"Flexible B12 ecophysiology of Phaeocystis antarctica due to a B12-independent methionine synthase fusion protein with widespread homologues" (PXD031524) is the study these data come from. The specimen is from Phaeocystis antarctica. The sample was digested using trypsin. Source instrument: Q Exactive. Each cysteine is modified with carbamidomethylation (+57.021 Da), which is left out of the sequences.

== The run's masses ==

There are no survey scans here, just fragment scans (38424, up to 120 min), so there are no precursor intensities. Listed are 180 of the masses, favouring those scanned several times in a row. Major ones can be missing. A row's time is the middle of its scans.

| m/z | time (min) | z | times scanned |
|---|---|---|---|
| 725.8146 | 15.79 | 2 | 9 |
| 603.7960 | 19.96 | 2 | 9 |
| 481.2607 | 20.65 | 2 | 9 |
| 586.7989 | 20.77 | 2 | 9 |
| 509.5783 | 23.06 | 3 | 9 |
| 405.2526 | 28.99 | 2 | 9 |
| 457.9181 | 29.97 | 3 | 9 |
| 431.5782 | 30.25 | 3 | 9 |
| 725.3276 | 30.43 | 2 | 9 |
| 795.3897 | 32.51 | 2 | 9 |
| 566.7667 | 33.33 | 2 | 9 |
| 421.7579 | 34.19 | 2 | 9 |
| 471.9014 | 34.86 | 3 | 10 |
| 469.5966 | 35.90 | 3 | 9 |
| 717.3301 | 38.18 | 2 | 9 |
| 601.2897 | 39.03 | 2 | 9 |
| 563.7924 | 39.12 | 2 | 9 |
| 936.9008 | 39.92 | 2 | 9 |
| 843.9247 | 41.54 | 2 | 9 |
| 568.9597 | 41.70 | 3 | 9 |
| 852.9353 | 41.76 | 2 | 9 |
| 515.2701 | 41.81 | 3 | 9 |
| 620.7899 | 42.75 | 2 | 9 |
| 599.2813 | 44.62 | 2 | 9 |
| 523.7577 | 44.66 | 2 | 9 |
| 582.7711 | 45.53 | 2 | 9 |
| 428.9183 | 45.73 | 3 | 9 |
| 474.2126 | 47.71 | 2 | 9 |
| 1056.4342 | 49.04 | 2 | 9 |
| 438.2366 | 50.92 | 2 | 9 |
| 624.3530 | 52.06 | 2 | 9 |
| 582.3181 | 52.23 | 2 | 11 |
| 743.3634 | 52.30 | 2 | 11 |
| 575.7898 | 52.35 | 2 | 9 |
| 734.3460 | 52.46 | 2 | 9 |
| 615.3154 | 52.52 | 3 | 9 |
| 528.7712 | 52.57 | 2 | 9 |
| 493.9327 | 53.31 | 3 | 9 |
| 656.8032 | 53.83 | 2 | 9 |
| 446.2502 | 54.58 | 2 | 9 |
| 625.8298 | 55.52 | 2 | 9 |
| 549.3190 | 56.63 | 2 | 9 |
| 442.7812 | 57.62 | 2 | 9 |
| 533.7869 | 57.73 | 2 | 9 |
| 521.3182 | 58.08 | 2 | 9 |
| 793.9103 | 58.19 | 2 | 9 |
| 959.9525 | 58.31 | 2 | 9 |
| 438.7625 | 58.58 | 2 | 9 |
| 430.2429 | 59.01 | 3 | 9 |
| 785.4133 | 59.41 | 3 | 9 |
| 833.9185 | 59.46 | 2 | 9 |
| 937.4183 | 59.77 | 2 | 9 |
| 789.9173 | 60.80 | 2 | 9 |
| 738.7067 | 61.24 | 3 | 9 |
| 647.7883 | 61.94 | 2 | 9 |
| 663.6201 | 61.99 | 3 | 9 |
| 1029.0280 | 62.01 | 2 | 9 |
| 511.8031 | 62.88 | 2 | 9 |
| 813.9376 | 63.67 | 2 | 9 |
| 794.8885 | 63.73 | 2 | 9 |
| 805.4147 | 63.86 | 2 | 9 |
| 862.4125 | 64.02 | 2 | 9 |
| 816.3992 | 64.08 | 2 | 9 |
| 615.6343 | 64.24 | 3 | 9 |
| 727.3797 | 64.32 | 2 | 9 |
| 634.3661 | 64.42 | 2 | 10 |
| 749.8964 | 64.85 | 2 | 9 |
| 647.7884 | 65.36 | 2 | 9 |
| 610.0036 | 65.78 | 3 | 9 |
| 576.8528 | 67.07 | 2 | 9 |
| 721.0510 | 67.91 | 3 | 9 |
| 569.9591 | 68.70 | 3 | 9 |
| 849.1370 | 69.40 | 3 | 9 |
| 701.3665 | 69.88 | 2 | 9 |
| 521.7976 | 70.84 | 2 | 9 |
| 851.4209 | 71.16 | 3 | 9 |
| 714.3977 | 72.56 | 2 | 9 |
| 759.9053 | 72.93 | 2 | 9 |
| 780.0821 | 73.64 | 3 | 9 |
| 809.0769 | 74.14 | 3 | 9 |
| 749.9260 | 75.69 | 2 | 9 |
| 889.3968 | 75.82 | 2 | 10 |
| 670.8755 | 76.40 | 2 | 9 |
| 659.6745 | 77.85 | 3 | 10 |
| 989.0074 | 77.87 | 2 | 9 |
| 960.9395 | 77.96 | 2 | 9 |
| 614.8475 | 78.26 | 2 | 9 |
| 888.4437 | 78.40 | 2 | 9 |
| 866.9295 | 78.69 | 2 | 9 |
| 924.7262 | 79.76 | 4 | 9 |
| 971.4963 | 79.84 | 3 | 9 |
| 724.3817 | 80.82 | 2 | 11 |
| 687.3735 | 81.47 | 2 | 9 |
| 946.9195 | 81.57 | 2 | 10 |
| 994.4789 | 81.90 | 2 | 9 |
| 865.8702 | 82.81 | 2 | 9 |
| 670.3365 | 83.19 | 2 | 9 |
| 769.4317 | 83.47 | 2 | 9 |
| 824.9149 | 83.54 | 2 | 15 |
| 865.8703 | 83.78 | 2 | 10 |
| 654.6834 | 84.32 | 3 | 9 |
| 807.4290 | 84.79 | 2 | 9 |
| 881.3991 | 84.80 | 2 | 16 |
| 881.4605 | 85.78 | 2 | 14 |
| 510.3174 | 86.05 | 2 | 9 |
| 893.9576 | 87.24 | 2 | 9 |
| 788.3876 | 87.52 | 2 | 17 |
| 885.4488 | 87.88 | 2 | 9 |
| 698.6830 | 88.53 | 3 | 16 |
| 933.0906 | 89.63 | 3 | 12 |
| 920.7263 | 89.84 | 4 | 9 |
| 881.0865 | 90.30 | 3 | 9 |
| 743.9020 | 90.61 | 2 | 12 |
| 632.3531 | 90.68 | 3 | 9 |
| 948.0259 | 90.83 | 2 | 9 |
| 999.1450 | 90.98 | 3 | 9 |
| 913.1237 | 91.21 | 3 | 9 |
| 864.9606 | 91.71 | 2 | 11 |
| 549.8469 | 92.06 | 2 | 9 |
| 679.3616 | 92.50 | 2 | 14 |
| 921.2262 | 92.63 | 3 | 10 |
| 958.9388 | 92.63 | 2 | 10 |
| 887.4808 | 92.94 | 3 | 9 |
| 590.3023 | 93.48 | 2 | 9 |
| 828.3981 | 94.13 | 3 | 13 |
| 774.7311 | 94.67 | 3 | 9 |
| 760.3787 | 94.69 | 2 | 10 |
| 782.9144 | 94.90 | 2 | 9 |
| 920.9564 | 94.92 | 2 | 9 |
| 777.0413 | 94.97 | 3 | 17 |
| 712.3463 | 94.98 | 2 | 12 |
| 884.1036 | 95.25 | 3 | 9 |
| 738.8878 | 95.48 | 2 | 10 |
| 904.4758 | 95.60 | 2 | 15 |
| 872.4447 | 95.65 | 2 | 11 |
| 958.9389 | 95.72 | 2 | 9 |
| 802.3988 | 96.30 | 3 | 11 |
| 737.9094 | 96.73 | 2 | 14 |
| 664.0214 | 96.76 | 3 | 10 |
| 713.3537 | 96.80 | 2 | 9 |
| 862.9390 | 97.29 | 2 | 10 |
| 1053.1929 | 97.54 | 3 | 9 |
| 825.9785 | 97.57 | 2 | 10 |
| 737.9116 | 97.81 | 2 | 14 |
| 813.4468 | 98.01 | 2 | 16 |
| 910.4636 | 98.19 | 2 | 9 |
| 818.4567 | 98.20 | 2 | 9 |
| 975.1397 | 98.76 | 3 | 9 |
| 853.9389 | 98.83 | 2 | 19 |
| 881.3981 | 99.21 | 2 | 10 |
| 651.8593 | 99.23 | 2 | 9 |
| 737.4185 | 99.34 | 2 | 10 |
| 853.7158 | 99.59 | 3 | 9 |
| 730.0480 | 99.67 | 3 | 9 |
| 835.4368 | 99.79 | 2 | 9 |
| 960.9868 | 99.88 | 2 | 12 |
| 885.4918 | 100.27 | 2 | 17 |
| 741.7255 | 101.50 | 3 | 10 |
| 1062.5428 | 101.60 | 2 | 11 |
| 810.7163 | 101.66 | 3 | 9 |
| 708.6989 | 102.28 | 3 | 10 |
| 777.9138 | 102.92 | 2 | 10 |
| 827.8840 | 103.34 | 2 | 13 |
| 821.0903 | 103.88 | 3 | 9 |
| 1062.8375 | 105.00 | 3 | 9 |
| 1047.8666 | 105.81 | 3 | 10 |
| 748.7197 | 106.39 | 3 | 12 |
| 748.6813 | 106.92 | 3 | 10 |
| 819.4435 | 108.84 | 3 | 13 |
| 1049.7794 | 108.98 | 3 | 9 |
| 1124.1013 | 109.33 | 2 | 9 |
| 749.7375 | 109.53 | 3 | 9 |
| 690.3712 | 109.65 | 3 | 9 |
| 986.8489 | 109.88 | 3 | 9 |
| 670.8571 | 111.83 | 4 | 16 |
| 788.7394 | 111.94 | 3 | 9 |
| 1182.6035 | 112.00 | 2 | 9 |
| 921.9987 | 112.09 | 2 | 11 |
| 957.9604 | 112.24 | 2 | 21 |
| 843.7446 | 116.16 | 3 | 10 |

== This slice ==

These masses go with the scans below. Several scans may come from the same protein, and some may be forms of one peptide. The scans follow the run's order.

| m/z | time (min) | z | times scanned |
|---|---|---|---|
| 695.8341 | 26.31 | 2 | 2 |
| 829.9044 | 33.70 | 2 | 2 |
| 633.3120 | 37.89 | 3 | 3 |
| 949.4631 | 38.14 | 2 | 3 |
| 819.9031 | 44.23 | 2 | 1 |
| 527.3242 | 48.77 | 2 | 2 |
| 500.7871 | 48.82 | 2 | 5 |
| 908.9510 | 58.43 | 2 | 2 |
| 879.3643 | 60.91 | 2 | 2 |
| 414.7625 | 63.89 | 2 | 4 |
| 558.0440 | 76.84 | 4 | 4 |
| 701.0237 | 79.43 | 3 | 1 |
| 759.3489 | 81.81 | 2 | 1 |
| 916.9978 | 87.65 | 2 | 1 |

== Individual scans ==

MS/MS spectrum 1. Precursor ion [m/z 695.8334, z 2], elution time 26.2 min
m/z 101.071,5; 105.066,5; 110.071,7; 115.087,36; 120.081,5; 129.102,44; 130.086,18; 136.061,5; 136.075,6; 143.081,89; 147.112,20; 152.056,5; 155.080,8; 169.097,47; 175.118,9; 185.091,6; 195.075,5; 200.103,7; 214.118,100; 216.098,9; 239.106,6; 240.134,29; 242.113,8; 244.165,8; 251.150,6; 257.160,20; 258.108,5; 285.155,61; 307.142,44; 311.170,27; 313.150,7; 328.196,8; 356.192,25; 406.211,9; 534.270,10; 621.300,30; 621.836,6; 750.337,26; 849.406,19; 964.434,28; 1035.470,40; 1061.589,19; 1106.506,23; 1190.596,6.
Peak identities: y1 at 147.112; y2 at 307.142; y3 at 406.211; y5 at 534.270; y6 at 621.300; y7 at 750.337; y8 at 849.406; y9 at 964.434; y10 at 1035.470; y11 at 1106.506; b2 at 143.081; b3 at 214.118; b4 at 285.155; b5 at 356.192; y1-18 at 129.102; y1-17 at 130.086; a2 at 115.087; a4 at 257.160; a5 at 328.196; SGA internal at 216.098; AAD internal at 258.108
Peptide matches: {"AAAAAADVESGAVCK": "firm, 99%"}
Protein: Uncharacterized protein (PANT1444_LOCUS21314, A0A6T7U5I5)

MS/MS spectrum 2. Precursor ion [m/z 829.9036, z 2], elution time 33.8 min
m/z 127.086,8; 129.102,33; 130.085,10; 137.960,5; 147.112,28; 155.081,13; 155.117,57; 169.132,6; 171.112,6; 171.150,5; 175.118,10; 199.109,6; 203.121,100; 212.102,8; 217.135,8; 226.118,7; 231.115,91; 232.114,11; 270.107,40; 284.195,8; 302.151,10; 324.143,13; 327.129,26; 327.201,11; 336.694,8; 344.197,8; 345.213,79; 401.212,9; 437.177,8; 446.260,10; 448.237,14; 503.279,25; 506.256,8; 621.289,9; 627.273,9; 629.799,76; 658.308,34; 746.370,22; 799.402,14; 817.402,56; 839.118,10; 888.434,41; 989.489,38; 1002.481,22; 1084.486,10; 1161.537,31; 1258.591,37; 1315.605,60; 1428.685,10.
Peak identities: y1 at 147.112; y3 at 345.213; y4 at 446.260; y5 at 503.279; y7 at 746.370; y8 at 817.402; y9 at 888.434; y10 at 989.489; y12 at 1161.537; y13 at 1258.591; y13^2 at 629.799; y14 at 1315.605; y14^2 at 658.308; y15 at 1428.685; b2 at 231.115; b3 at 344.197; y1-18 at 129.102; y1-17 at 130.085; y3-18 at 327.201; y8-18 at 799.402; y13-17^2 at 621.289; a2 at 203.121; GP-28 internal at 127.086; GP internal at 155.081; LG internal at 171.112; TP internal at 199.109; GPG internal at 212.102; PGD internal at 270.107; MLG internal at 302.151; GPGD internal at 327.129
Peptide matches: {"VMLGPGDTAANEGTPTK": "firm, 99%"}
Protein: Uncharacterized protein (PANT1444_LOCUS16437, A0A7S0F3D2)

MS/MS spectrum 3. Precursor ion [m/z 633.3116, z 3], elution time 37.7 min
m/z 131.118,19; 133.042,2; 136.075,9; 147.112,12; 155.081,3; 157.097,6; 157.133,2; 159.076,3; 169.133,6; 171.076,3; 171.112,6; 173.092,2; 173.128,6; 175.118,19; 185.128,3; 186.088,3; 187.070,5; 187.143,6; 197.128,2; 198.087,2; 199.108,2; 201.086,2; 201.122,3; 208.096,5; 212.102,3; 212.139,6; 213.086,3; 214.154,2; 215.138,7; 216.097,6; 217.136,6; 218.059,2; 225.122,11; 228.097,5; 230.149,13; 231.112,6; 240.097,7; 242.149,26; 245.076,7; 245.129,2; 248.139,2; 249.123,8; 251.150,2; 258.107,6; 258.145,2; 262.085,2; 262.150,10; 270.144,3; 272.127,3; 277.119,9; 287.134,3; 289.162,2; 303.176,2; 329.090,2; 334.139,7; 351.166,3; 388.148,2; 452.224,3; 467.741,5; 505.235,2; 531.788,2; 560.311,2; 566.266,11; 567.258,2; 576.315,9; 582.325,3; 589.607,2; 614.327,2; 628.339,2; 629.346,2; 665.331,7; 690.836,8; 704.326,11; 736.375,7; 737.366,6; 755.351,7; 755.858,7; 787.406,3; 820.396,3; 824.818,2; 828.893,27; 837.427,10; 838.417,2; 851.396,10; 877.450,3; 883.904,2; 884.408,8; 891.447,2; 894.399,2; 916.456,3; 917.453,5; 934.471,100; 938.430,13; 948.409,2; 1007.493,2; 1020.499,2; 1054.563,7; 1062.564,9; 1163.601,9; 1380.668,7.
Peak identities: y1 at 175.118; y2 at 289.162; y3 at 452.224; y4 at 566.266; y5 at 665.331; y6 at 736.375; y7 at 837.427; y8 at 934.471; y8^2 at 467.741; y9 at 1062.564; y9^2 at 531.788; y10 at 1163.601; y12 at 1380.668; y12^2 at 690.836; y13^2 at 755.351; y14^2 at 828.893; b2 at 242.149; y7-17 at 820.396; y8-18 at 916.456; y8-17 at 917.453; y15-18^2 at 883.904; y15-17^2 at 884.408; b2-17 at 225.122; a2 at 214.154; TA-18 internal at 155.081; EG-28 internal at 159.076; AV internal at 171.112; TA internal at 173.092; EG internal at 187.070; PT internal at 199.108; TK-18 internal at 212.139; GC internal at 218.059; TK internal at 230.149; FE-28 internal at 249.123; CT internal at 262.085; PTA internal at 270.144; FE internal at 277.119; FEG internal at 334.139; imm C(cam) at 133.042; imm Y at 136.075; y13^2 isotope at 755.858
Peptide matches: {"IQFEGCTKPTAVNYNR": "firm, 99%"}
Protein: Uncharacterized protein (PANT1444_LOCUS16437, A0A7S0F3D2)

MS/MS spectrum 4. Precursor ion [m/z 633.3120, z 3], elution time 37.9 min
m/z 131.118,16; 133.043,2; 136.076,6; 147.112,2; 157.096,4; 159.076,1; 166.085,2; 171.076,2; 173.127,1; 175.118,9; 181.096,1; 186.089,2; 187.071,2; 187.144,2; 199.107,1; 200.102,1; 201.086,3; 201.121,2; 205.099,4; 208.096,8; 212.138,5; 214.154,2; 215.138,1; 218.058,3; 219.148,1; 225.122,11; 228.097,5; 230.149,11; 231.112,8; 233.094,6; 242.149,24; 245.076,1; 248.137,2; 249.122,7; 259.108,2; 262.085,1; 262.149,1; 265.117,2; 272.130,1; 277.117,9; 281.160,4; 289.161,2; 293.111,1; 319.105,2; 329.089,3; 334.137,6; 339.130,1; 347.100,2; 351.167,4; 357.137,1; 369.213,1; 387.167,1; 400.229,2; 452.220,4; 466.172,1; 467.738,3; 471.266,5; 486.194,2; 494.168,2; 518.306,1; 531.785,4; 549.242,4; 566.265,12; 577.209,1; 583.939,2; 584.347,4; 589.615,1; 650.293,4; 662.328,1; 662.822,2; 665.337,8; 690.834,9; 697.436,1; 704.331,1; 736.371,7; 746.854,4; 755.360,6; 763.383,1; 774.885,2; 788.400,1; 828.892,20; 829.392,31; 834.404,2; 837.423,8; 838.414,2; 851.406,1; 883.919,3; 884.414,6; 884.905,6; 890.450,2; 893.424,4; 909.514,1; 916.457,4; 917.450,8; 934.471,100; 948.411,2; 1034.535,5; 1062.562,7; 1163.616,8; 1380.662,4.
The same precursor as scan 3 and at about the same time. Recurring here: that scan's y8^2, y9, y9^2, y10, y12, y12^2, y13^2 and y14^2.
Peak identities: y1 at 175.118; y2 at 289.161; y3 at 452.220; y4 at 566.265; y5 at 665.337; y6 at 736.371; y7 at 837.423; y8 at 934.471; y8^2 at 467.738; y9 at 1062.562; y9^2 at 531.785; y10 at 1163.616; y11^2 at 662.328; y12 at 1380.662; y12^2 at 690.834; y13^2 at 755.360; y14^2 at 828.892; b2 at 242.149; y2-17 at 272.130; y4-17 at 549.242; y8-18 at 916.457; y8-17 at 917.450; y13-17^2 at 746.854; y15-18^2 at 883.919; y15-17^2 at 884.414; b2-17 at 225.122; a2 at 214.154; EG-28 internal at 159.076; PT-18 internal at 181.096; EG internal at 187.071; PT internal at 199.107; TK-18 internal at 212.138; GC internal at 218.058; TK internal at 230.149; FE-28 internal at 249.122; FE-18 internal at 259.108; CT internal at 262.085; FE internal at 277.117; GCT internal at 319.105; EGC-18 internal at 329.089; FEG internal at 334.137; EGC internal at 347.100; PTAV internal at 369.213; FEGC internal at 494.168; imm C(cam) at 133.043; imm Y at 136.076; y14^2 isotope at 829.392
Peptide matches: {"IQFEGCTKPTAVNYNR": "firm, 99%"}
Protein: Uncharacterized protein (PANT1444_LOCUS16437, A0A7S0F3D2)

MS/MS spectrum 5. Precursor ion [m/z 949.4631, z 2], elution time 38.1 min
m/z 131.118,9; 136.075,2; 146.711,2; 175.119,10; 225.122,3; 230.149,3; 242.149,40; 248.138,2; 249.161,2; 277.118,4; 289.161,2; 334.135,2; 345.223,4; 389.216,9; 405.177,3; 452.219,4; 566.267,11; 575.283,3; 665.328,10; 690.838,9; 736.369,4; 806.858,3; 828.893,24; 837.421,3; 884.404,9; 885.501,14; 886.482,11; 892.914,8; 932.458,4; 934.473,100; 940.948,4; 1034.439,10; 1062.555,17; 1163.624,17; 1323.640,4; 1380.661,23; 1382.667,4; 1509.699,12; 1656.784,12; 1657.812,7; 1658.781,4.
The same neutral mass as scan 3, at another charge and at about the same time. Recurring here: scan 3's y6, y7, y8, y9, y10, y12, y12^2 and y14^2.
Peak identities: y1 at 175.119; y2 at 289.161; y3 at 452.219; y4 at 566.267; y5 at 665.328; y6 at 736.369; y7 at 837.421; y8 at 934.473; y9 at 1062.555; y10 at 1163.624; y11 at 1323.640; y12 at 1380.661; y12^2 at 690.838; y13 at 1509.699; y14 at 1656.784; y14^2 at 828.893; y15^2 at 892.914; b2 at 242.149; b3 at 389.216; b5 at 575.283; y15-17^2 at 884.404; b2-17 at 225.122; prec-17^2 at 940.948; TK internal at 230.149; FE internal at 277.118; QFE internal at 405.177; imm Y at 136.075
Peptide matches: {"IQFEGCTKPTAVNYNR": "firm, 99%"}
Protein: Uncharacterized protein (PANT1444_LOCUS16437, A0A7S0F3D2)

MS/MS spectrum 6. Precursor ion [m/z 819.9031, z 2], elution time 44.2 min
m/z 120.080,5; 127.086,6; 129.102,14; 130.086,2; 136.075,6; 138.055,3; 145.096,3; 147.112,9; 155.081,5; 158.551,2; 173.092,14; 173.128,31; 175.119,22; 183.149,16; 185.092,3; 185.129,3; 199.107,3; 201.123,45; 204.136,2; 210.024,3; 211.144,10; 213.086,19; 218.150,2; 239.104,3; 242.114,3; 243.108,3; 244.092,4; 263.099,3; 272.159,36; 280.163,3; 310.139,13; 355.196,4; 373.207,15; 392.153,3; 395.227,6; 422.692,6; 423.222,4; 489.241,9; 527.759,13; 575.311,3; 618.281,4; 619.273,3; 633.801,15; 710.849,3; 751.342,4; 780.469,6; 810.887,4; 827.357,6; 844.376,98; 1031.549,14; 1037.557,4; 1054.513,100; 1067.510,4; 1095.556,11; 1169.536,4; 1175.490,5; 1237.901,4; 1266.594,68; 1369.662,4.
Peak identities: y1 at 175.119; y4 at 489.241; y5 at 618.281; y7 at 844.376; y7^2 at 422.692; y9 at 1054.513; y9^2 at 527.759; y10 at 1169.536; y11 at 1266.594; y11^2 at 633.801; b2 at 201.123; b3 at 272.159; b4 at 373.207; y7-17 at 827.357; b4-18 at 355.196; a2 at 173.128; prec-18^2 at 810.887; AT-28 internal at 145.096; AT-18 internal at 155.081; AT internal at 173.092; PI-28 internal at 183.149; PD-28 internal at 185.092; LA internal at 185.129; TP internal at 199.107; PI internal at 211.144; PD internal at 213.086; PDP internal at 310.139; PDPI internal at 423.222
Peptide matches: {"SLATPDPIPEEGQER": "firm, 99%"}
Protein: Uncharacterized protein (PANT1444_LOCUS19328, A0A7S0I1G0)

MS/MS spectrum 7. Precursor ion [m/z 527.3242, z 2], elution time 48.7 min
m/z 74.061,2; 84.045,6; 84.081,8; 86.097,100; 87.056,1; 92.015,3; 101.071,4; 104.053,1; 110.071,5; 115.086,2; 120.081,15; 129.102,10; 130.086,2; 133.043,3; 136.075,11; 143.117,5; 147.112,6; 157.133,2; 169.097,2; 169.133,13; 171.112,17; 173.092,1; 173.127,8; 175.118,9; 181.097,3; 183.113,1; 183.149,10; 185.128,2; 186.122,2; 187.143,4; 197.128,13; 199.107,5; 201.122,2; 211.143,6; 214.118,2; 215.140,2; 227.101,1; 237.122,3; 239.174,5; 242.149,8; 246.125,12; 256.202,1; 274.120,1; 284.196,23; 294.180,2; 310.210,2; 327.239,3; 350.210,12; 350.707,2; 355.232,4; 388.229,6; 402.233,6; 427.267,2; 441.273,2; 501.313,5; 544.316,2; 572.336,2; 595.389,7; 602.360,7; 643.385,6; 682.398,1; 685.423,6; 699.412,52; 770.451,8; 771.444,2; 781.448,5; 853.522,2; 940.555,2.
Peak identities: y1 at 175.118; y4 at 388.229; y5 at 501.313; y6 at 602.360; y7 at 699.412; y7^2 at 350.210; y8 at 770.451; y10 at 940.555; b2 at 171.112; b3 at 284.196; b4 at 355.232; a2 at 143.117; a3 at 256.202; a4 at 327.239; LA-28 internal at 157.133; AP internal at 169.097; PT-18 internal at 181.097; LA internal at 185.128; TI-28 internal at 187.143; TI-18 internal at 197.128; PT internal at 199.107; AAA internal at 214.118; TI internal at 215.140; GLA internal at 242.149; imm T at 74.061; imm L/I at 86.097
Peptide matches: {"LGLAPTIAAAR": "firm, 99%"}
Protein: Ribosomal protein S4 (rps4, G9FIC9)

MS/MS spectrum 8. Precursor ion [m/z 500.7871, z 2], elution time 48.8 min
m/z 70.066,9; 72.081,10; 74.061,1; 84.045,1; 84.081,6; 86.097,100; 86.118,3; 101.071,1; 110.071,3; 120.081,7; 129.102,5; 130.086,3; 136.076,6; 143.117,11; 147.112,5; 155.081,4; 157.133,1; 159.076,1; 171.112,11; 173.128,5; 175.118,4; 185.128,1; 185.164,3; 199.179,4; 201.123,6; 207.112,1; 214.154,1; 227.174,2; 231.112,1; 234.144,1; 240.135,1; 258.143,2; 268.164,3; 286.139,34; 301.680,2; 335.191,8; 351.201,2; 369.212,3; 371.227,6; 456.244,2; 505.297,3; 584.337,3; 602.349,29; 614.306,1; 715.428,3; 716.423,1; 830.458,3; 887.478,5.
Peak identities: y1 at 147.112; y2 at 234.144; y3 at 335.191; y5 at 505.297; y6 at 602.349; y6^2 at 301.680; y7 at 715.428; y8 at 830.458; y9 at 887.478; b2 at 171.112; b3 at 286.139; y1-18 at 129.102; y1-17 at 130.086; y6-18 at 584.337; a2 at 143.117; a3 at 258.143; PG internal at 155.081; LPG internal at 268.164; PGLT internal at 369.212; PGLTS internal at 456.244; imm P at 70.066; imm T at 74.061; imm K-17 at 84.081; imm L/I at 86.097
Peptide matches: {"LGDLPGLTSK": "firm, 99%"}
Protein: Ribosomal protein S4 (rps4, G9FIC9)

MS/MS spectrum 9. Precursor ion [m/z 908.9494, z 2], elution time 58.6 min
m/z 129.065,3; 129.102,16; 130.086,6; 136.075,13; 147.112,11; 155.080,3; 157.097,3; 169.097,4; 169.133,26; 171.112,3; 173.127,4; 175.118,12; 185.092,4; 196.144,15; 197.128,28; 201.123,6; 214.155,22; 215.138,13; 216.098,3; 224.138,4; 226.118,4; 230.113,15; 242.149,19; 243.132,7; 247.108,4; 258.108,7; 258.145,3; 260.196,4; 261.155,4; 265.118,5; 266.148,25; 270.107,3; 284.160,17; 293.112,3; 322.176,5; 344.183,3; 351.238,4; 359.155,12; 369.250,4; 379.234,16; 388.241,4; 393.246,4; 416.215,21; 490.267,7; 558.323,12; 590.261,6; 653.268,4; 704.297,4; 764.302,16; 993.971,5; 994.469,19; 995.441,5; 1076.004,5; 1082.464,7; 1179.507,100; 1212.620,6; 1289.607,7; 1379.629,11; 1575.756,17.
Peak identities: y1 at 147.112; y4 at 416.215; y6 at 704.297; y8 at 995.441; y9 at 1082.464; y10 at 1179.507; y10^2 at 590.261; y12 at 1379.629; y14 at 1575.756; b2 at 242.149; y1-18 at 129.102; y1-17 at 130.086; b2-18 at 224.138; b3-17 at 322.176; a2 at 214.155; PG internal at 155.080; PS-28 internal at 157.097; PV-28 internal at 169.133; PS internal at 185.092; PV internal at 197.128; SI internal at 201.123; QP internal at 226.118; PVS-18 internal at 266.148; PGD internal at 270.107; PVS internal at 284.160; PSYQCQ internal at 764.302; imm Y at 136.075
Peptide matches: {"QLPVSIPSYQCQPGDK": "firm, 99%"}
Protein: Ribosomal protein S4 (rps4, G9FIC9)

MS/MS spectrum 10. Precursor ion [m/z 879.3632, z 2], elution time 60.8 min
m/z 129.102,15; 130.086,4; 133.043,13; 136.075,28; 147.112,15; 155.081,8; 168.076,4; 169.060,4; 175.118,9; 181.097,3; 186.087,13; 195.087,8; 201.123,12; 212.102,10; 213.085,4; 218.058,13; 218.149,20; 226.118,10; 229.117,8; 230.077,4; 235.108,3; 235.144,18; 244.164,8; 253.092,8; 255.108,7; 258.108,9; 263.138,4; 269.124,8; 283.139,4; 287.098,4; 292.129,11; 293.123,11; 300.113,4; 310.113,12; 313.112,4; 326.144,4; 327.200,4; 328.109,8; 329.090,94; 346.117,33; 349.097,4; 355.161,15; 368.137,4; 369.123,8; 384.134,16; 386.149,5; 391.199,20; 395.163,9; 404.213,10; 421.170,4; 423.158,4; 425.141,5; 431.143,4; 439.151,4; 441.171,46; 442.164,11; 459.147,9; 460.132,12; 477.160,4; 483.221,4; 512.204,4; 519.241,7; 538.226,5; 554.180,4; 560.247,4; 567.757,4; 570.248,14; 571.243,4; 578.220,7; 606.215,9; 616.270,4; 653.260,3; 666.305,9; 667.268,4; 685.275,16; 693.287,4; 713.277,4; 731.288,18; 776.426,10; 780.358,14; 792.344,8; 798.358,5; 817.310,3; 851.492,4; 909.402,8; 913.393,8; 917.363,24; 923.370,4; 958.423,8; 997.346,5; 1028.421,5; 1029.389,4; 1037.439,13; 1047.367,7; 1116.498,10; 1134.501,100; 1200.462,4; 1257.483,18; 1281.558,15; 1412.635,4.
Peak identities: y1 at 147.112; y2 at 218.149; y4 at 404.213; y5 at 519.241; y6 at 666.305; y7 at 780.358; y8 at 909.402; y10 at 1037.439; y11 at 1134.501; y11^2 at 567.757; y12 at 1281.558; y13 at 1412.635; b2 at 186.087; b3 at 346.117; b4 at 477.160; y1-18 at 129.102; y1-17 at 130.086; y2-17 at 201.123; y11-18 at 1116.498; b2-18 at 168.076; b2-17 at 169.060; b3-18 at 328.109; b3-17 at 329.090; b4-18 at 459.147; b4-17 at 460.132; b5-18 at 606.215; PG internal at 155.081; GC internal at 218.058; PGA internal at 226.118; GAE internal at 258.108; GCM internal at 349.097; PGAE internal at 355.161; PGAENF internal at 616.270; imm C(cam) at 133.043
Peptide matches: {"QGCMFPGAENFDADAK": "firm, 99%"}
Protein: Uncharacterized protein (PANT1444_LOCUS16437, A0A7S0F3D2)
Another precursor seems to contribute: VYQESGGAPGGGGDFGGDDDLDGHDEL [z=3] - b2 at 263.138; b3 at 391.199; y5 at 570.248; y6 at 685.275; y7 at 798.358; y8 at 913.393; y11 at 1200.462; y12 at 1257.483

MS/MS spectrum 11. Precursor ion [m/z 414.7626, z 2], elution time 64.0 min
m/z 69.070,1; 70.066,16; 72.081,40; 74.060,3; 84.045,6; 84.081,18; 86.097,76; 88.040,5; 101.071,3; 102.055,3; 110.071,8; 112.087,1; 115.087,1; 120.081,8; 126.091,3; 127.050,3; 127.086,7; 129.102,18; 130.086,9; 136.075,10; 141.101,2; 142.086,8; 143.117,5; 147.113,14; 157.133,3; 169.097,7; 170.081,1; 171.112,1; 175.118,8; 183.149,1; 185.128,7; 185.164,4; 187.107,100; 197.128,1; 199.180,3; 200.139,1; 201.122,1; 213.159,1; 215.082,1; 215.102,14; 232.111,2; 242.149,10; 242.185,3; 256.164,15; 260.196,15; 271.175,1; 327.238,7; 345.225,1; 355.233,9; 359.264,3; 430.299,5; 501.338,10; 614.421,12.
Peak identities: y1 at 147.113; y2 at 260.196; y3 at 359.264; y4 at 430.299; y5 at 501.338; y6 at 614.421; b2 at 215.102; y1-18 at 129.102; y1-17 at 130.086; y2-18 at 242.185; a1 at 88.040; a2 at 187.107; AV-28 internal at 143.117; LA-28 internal at 157.133; AV internal at 171.112; LA internal at 185.128; VL-28 internal at 185.164; VL internal at 213.159; AAV internal at 242.149; LAA internal at 256.164; VLAA internal at 355.233; imm V at 72.081; imm K-17 at 84.081; imm L/I at 86.097
Peptide matches: {"DVLAAVLK": "firm, 99%"}
Protein: AMP-dependent synthetase/ligase domain-containing protein (PANT1444_LOCUS4077, A0A7S0E5H2)

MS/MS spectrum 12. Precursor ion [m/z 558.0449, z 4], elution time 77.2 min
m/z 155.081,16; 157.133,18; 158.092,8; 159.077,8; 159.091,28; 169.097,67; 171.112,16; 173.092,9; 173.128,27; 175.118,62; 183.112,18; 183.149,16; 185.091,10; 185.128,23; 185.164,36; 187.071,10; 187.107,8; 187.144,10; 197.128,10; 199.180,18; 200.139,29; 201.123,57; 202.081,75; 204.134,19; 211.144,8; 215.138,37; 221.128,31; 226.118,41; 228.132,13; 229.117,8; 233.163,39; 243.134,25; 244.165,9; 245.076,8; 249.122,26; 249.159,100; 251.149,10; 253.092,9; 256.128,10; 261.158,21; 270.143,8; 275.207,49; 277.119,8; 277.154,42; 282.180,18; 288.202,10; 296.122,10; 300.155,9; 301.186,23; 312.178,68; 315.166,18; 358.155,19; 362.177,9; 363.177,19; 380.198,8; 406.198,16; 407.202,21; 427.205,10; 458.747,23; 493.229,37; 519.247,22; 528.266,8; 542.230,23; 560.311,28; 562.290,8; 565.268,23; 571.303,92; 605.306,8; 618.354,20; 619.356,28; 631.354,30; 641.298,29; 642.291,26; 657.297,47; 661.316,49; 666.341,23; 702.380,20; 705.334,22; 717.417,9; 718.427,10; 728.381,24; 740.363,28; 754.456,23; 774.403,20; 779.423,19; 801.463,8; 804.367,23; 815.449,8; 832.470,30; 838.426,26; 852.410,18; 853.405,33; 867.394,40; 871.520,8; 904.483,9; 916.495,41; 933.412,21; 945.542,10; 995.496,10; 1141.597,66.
Peak identities: y2 at 275.207; y5 at 666.341; y6 at 779.423; y7 at 916.495; y7^2 at 458.747; y9 at 1141.597; y9^2 at 571.303; y12^2 at 728.381; b2 at 277.154; b3 at 406.198; b4 at 493.229; b6 at 661.316; b7 at 774.403; y3-17^2 at 187.107; a2 at 249.159; SPA internal at 256.128; PAL internal at 282.180; LSN internal at 315.166; PQH internal at 363.177; PQHLE internal at 605.306
Peptide matches: {"YLESPALSNIPQHLEFDKK": "firm, 99%"}
Protein: Ribosomal protein S4 (rps4, G9FIC9)

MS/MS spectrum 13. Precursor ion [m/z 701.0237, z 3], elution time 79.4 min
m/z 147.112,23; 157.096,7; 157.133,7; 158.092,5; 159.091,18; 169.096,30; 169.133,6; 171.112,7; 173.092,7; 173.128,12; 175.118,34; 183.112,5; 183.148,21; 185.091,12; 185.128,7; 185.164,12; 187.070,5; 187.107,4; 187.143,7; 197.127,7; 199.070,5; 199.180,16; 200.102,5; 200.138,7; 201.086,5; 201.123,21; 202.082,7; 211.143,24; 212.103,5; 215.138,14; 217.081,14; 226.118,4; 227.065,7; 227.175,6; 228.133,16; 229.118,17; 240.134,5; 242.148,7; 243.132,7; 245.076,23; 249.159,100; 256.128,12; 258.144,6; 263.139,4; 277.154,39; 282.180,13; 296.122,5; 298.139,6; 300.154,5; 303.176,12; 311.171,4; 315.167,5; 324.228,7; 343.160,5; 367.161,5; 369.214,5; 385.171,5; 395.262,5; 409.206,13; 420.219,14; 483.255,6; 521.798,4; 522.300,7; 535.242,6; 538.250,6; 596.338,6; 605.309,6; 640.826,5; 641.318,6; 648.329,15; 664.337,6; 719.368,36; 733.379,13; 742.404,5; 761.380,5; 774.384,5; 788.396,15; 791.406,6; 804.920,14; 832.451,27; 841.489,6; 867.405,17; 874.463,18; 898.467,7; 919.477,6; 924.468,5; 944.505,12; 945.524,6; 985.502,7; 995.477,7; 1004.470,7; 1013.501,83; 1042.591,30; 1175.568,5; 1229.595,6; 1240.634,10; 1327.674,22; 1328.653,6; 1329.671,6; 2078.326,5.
Compared with scan 12, the neutral mass is about 128.10 Da lighter. Recurring here: scan 12's b2. Moved by the same mass, divided by the ion's charge: that scan's y5 to 538.250 (y4 here), y7 to 788.396 (y6 here), y9 to 1013.501 (y8 here), y12^2 to 664.337 (y11^2 here).
Peak identities: y1 at 147.112; y3 at 409.206; y4 at 538.250; y6 at 788.396; y8 at 1013.501; y10 at 1240.634; y11 at 1327.674; y11^2 at 664.337; y14^2 at 804.920; b2 at 277.154; y8-18 at 995.477; a2 at 249.159; SPA internal at 256.128; PAL internal at 282.180; LSN internal at 315.167; SPAL internal at 369.214; ESPA internal at 385.171; PALSN internal at 483.255; PALSNI internal at 596.338
Peptide matches: {"YLESPALSNIPQHLEFDK": "firm, 99%"}
Protein: Ribosomal protein S4 (rps4, G9FIC9)

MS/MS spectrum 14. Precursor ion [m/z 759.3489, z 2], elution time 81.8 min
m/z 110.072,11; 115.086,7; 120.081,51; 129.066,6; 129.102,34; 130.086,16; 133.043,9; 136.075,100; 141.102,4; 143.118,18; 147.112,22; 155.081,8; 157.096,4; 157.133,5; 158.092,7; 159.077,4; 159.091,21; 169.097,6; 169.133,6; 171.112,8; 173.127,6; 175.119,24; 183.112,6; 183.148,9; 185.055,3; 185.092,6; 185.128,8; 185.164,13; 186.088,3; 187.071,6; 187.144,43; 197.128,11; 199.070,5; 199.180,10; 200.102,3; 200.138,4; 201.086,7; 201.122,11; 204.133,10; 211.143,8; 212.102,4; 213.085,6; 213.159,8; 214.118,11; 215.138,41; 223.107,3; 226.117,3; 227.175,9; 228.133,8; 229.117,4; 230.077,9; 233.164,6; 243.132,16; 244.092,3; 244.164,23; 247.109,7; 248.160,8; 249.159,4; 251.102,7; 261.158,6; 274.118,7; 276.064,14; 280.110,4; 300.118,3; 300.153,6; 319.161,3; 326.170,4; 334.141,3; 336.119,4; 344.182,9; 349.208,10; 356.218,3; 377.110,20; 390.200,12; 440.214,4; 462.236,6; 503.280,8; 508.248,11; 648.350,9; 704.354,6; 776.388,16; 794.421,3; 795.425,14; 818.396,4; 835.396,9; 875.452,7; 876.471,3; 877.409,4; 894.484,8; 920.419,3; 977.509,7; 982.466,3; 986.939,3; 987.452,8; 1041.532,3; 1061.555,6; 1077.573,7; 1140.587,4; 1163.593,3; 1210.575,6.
Peak identities: y1 at 147.112; y2 at 204.133; y3 at 319.161; y4 at 390.200; y5 at 503.280; y7 at 776.388; y8 at 875.452; y11 at 1210.575; y1-18 at 129.102; y1-17 at 130.086; ADG internal at 244.092; LAD internal at 300.153; YGD internal at 336.119; imm Y at 136.075; imm W at 159.091
Peptide matches: {"GSYGDYVSWLADGK": "firm, 99%"}
Protein: PCI domain-containing protein (PANT1444_LOCUS991, A0A7S0DX25)

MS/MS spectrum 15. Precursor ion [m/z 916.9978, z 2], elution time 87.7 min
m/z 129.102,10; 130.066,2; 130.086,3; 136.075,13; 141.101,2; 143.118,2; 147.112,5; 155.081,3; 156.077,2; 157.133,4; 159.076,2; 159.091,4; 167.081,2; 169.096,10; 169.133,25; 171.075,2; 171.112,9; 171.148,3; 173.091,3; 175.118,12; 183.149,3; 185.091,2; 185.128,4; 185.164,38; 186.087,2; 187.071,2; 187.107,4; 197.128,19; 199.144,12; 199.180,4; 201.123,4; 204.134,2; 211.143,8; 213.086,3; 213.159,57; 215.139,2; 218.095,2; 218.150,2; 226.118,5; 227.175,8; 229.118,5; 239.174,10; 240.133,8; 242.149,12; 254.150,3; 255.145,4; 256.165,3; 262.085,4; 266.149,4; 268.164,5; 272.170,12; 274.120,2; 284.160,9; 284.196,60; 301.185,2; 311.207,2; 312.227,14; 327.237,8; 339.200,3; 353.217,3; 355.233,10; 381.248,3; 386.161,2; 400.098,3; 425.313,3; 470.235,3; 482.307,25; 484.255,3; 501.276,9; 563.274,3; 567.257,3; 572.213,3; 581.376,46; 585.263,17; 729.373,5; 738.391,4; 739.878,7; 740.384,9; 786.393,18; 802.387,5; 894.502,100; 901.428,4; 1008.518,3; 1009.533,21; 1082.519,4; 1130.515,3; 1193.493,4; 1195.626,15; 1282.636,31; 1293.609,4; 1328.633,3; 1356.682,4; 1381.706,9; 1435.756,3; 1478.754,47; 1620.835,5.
Peak identities: y1 at 175.118; y2 at 272.170; y4 at 482.307; y5 at 581.376; y8 at 894.502; y9 at 1009.533; y11 at 1282.636; y12 at 1381.706; y13 at 1478.754; y13^2 at 739.878; y15 at 1620.835; b2 at 213.159; b3 at 284.196; b4 at 355.233; y2-17 at 255.145; a2 at 185.164; a4 at 327.237; AP-28 internal at 141.101; VA-28 internal at 143.118; AP internal at 169.096; PV-28 internal at 169.133; VA internal at 171.112; PL-28 internal at 183.149; DP-28 internal at 185.091; VS internal at 187.107; PV internal at 197.128; PL internal at 211.143; DP internal at 213.086; AAP internal at 240.133; VAA internal at 242.149; PVS-18 internal at 266.149; APV internal at 268.164; SW internal at 274.120; PVS internal at 284.160; VAAP internal at 339.200; PVSW internal at 470.235; PVSWD internal at 585.263; imm W at 159.091; y13^2 isotope at 740.384
Peptide matches: {"LVAAPVSWDPTDVPLPR": "firm, 99%"}
Protein: Peptidase S49 N-terminal proteobacteria domain-containing protein (PANT1444_LOCUS17443, A0A7S0HWS2)

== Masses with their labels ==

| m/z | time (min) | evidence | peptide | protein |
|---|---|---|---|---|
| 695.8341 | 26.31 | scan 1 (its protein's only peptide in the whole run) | AAAAAADVESGAVCK | Uncharacterized protein (A0A6T7U5I5) (rests on one peptide) |
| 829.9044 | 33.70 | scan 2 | VMLGPGDTAANEGTPTK | Uncharacterized protein (A0A7S0F3D2) |
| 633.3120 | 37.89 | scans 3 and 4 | IQFEGCTKPTAVNYNR | Uncharacterized protein (A0A7S0F3D2) |
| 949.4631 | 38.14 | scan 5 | IQFEGCTKPTAVNYNR | Uncharacterized protein (A0A7S0F3D2) |
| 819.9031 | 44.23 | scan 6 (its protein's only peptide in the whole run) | SLATPDPIPEEGQER | Uncharacterized protein (A0A7S0I1G0) (rests on one peptide) |
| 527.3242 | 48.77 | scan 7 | LGLAPTIAAAR | rps4 |
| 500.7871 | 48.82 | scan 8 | LGDLPGLTSK | rps4 |
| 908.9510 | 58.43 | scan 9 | QLPVSIPSYQCQPGDK | rps4 |
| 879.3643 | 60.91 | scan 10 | QGCMFPGAENFDADAK | Uncharacterized protein (A0A7S0F3D2) |
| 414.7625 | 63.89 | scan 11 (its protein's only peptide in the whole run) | DVLAAVLK | AMP-dependent synthetase/ligase domain-containing protein (A0A7S0E5H2) (rests on one peptide) |
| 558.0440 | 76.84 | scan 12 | YLESPALSNIPQHLEFDKK | rps4 |
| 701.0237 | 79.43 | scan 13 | YLESPALSNIPQHLEFDK | rps4 |
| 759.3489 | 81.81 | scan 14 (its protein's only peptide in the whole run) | GSYGDYVSWLADGK | PCI domain-containing protein (A0A7S0DX25) (rests on one peptide) |
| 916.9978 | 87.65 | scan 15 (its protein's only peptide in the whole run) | LVAAPVSWDPTDVPLPR | Peptidase S49 N-terminal proteobacteria domain-containing protein (A0A7S0HWS2) (rests on one peptide) |

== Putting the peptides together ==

- Scans 2, 3, 4, 5 and 10: 3 peptides of Uncharacterized protein (PANT1444_LOCUS16437, A0A7S0F3D2). These scans cover residues 57-73, 358-373 and 564-579 of its 666 residues.
- Scans 7, 8, 9, 12 and 13: 5 peptides of Ribosomal protein S4 (rps4, G9FIC9). These scans cover residues 15-24, 99-109, 121-136 and 152-170 of its 202 residues.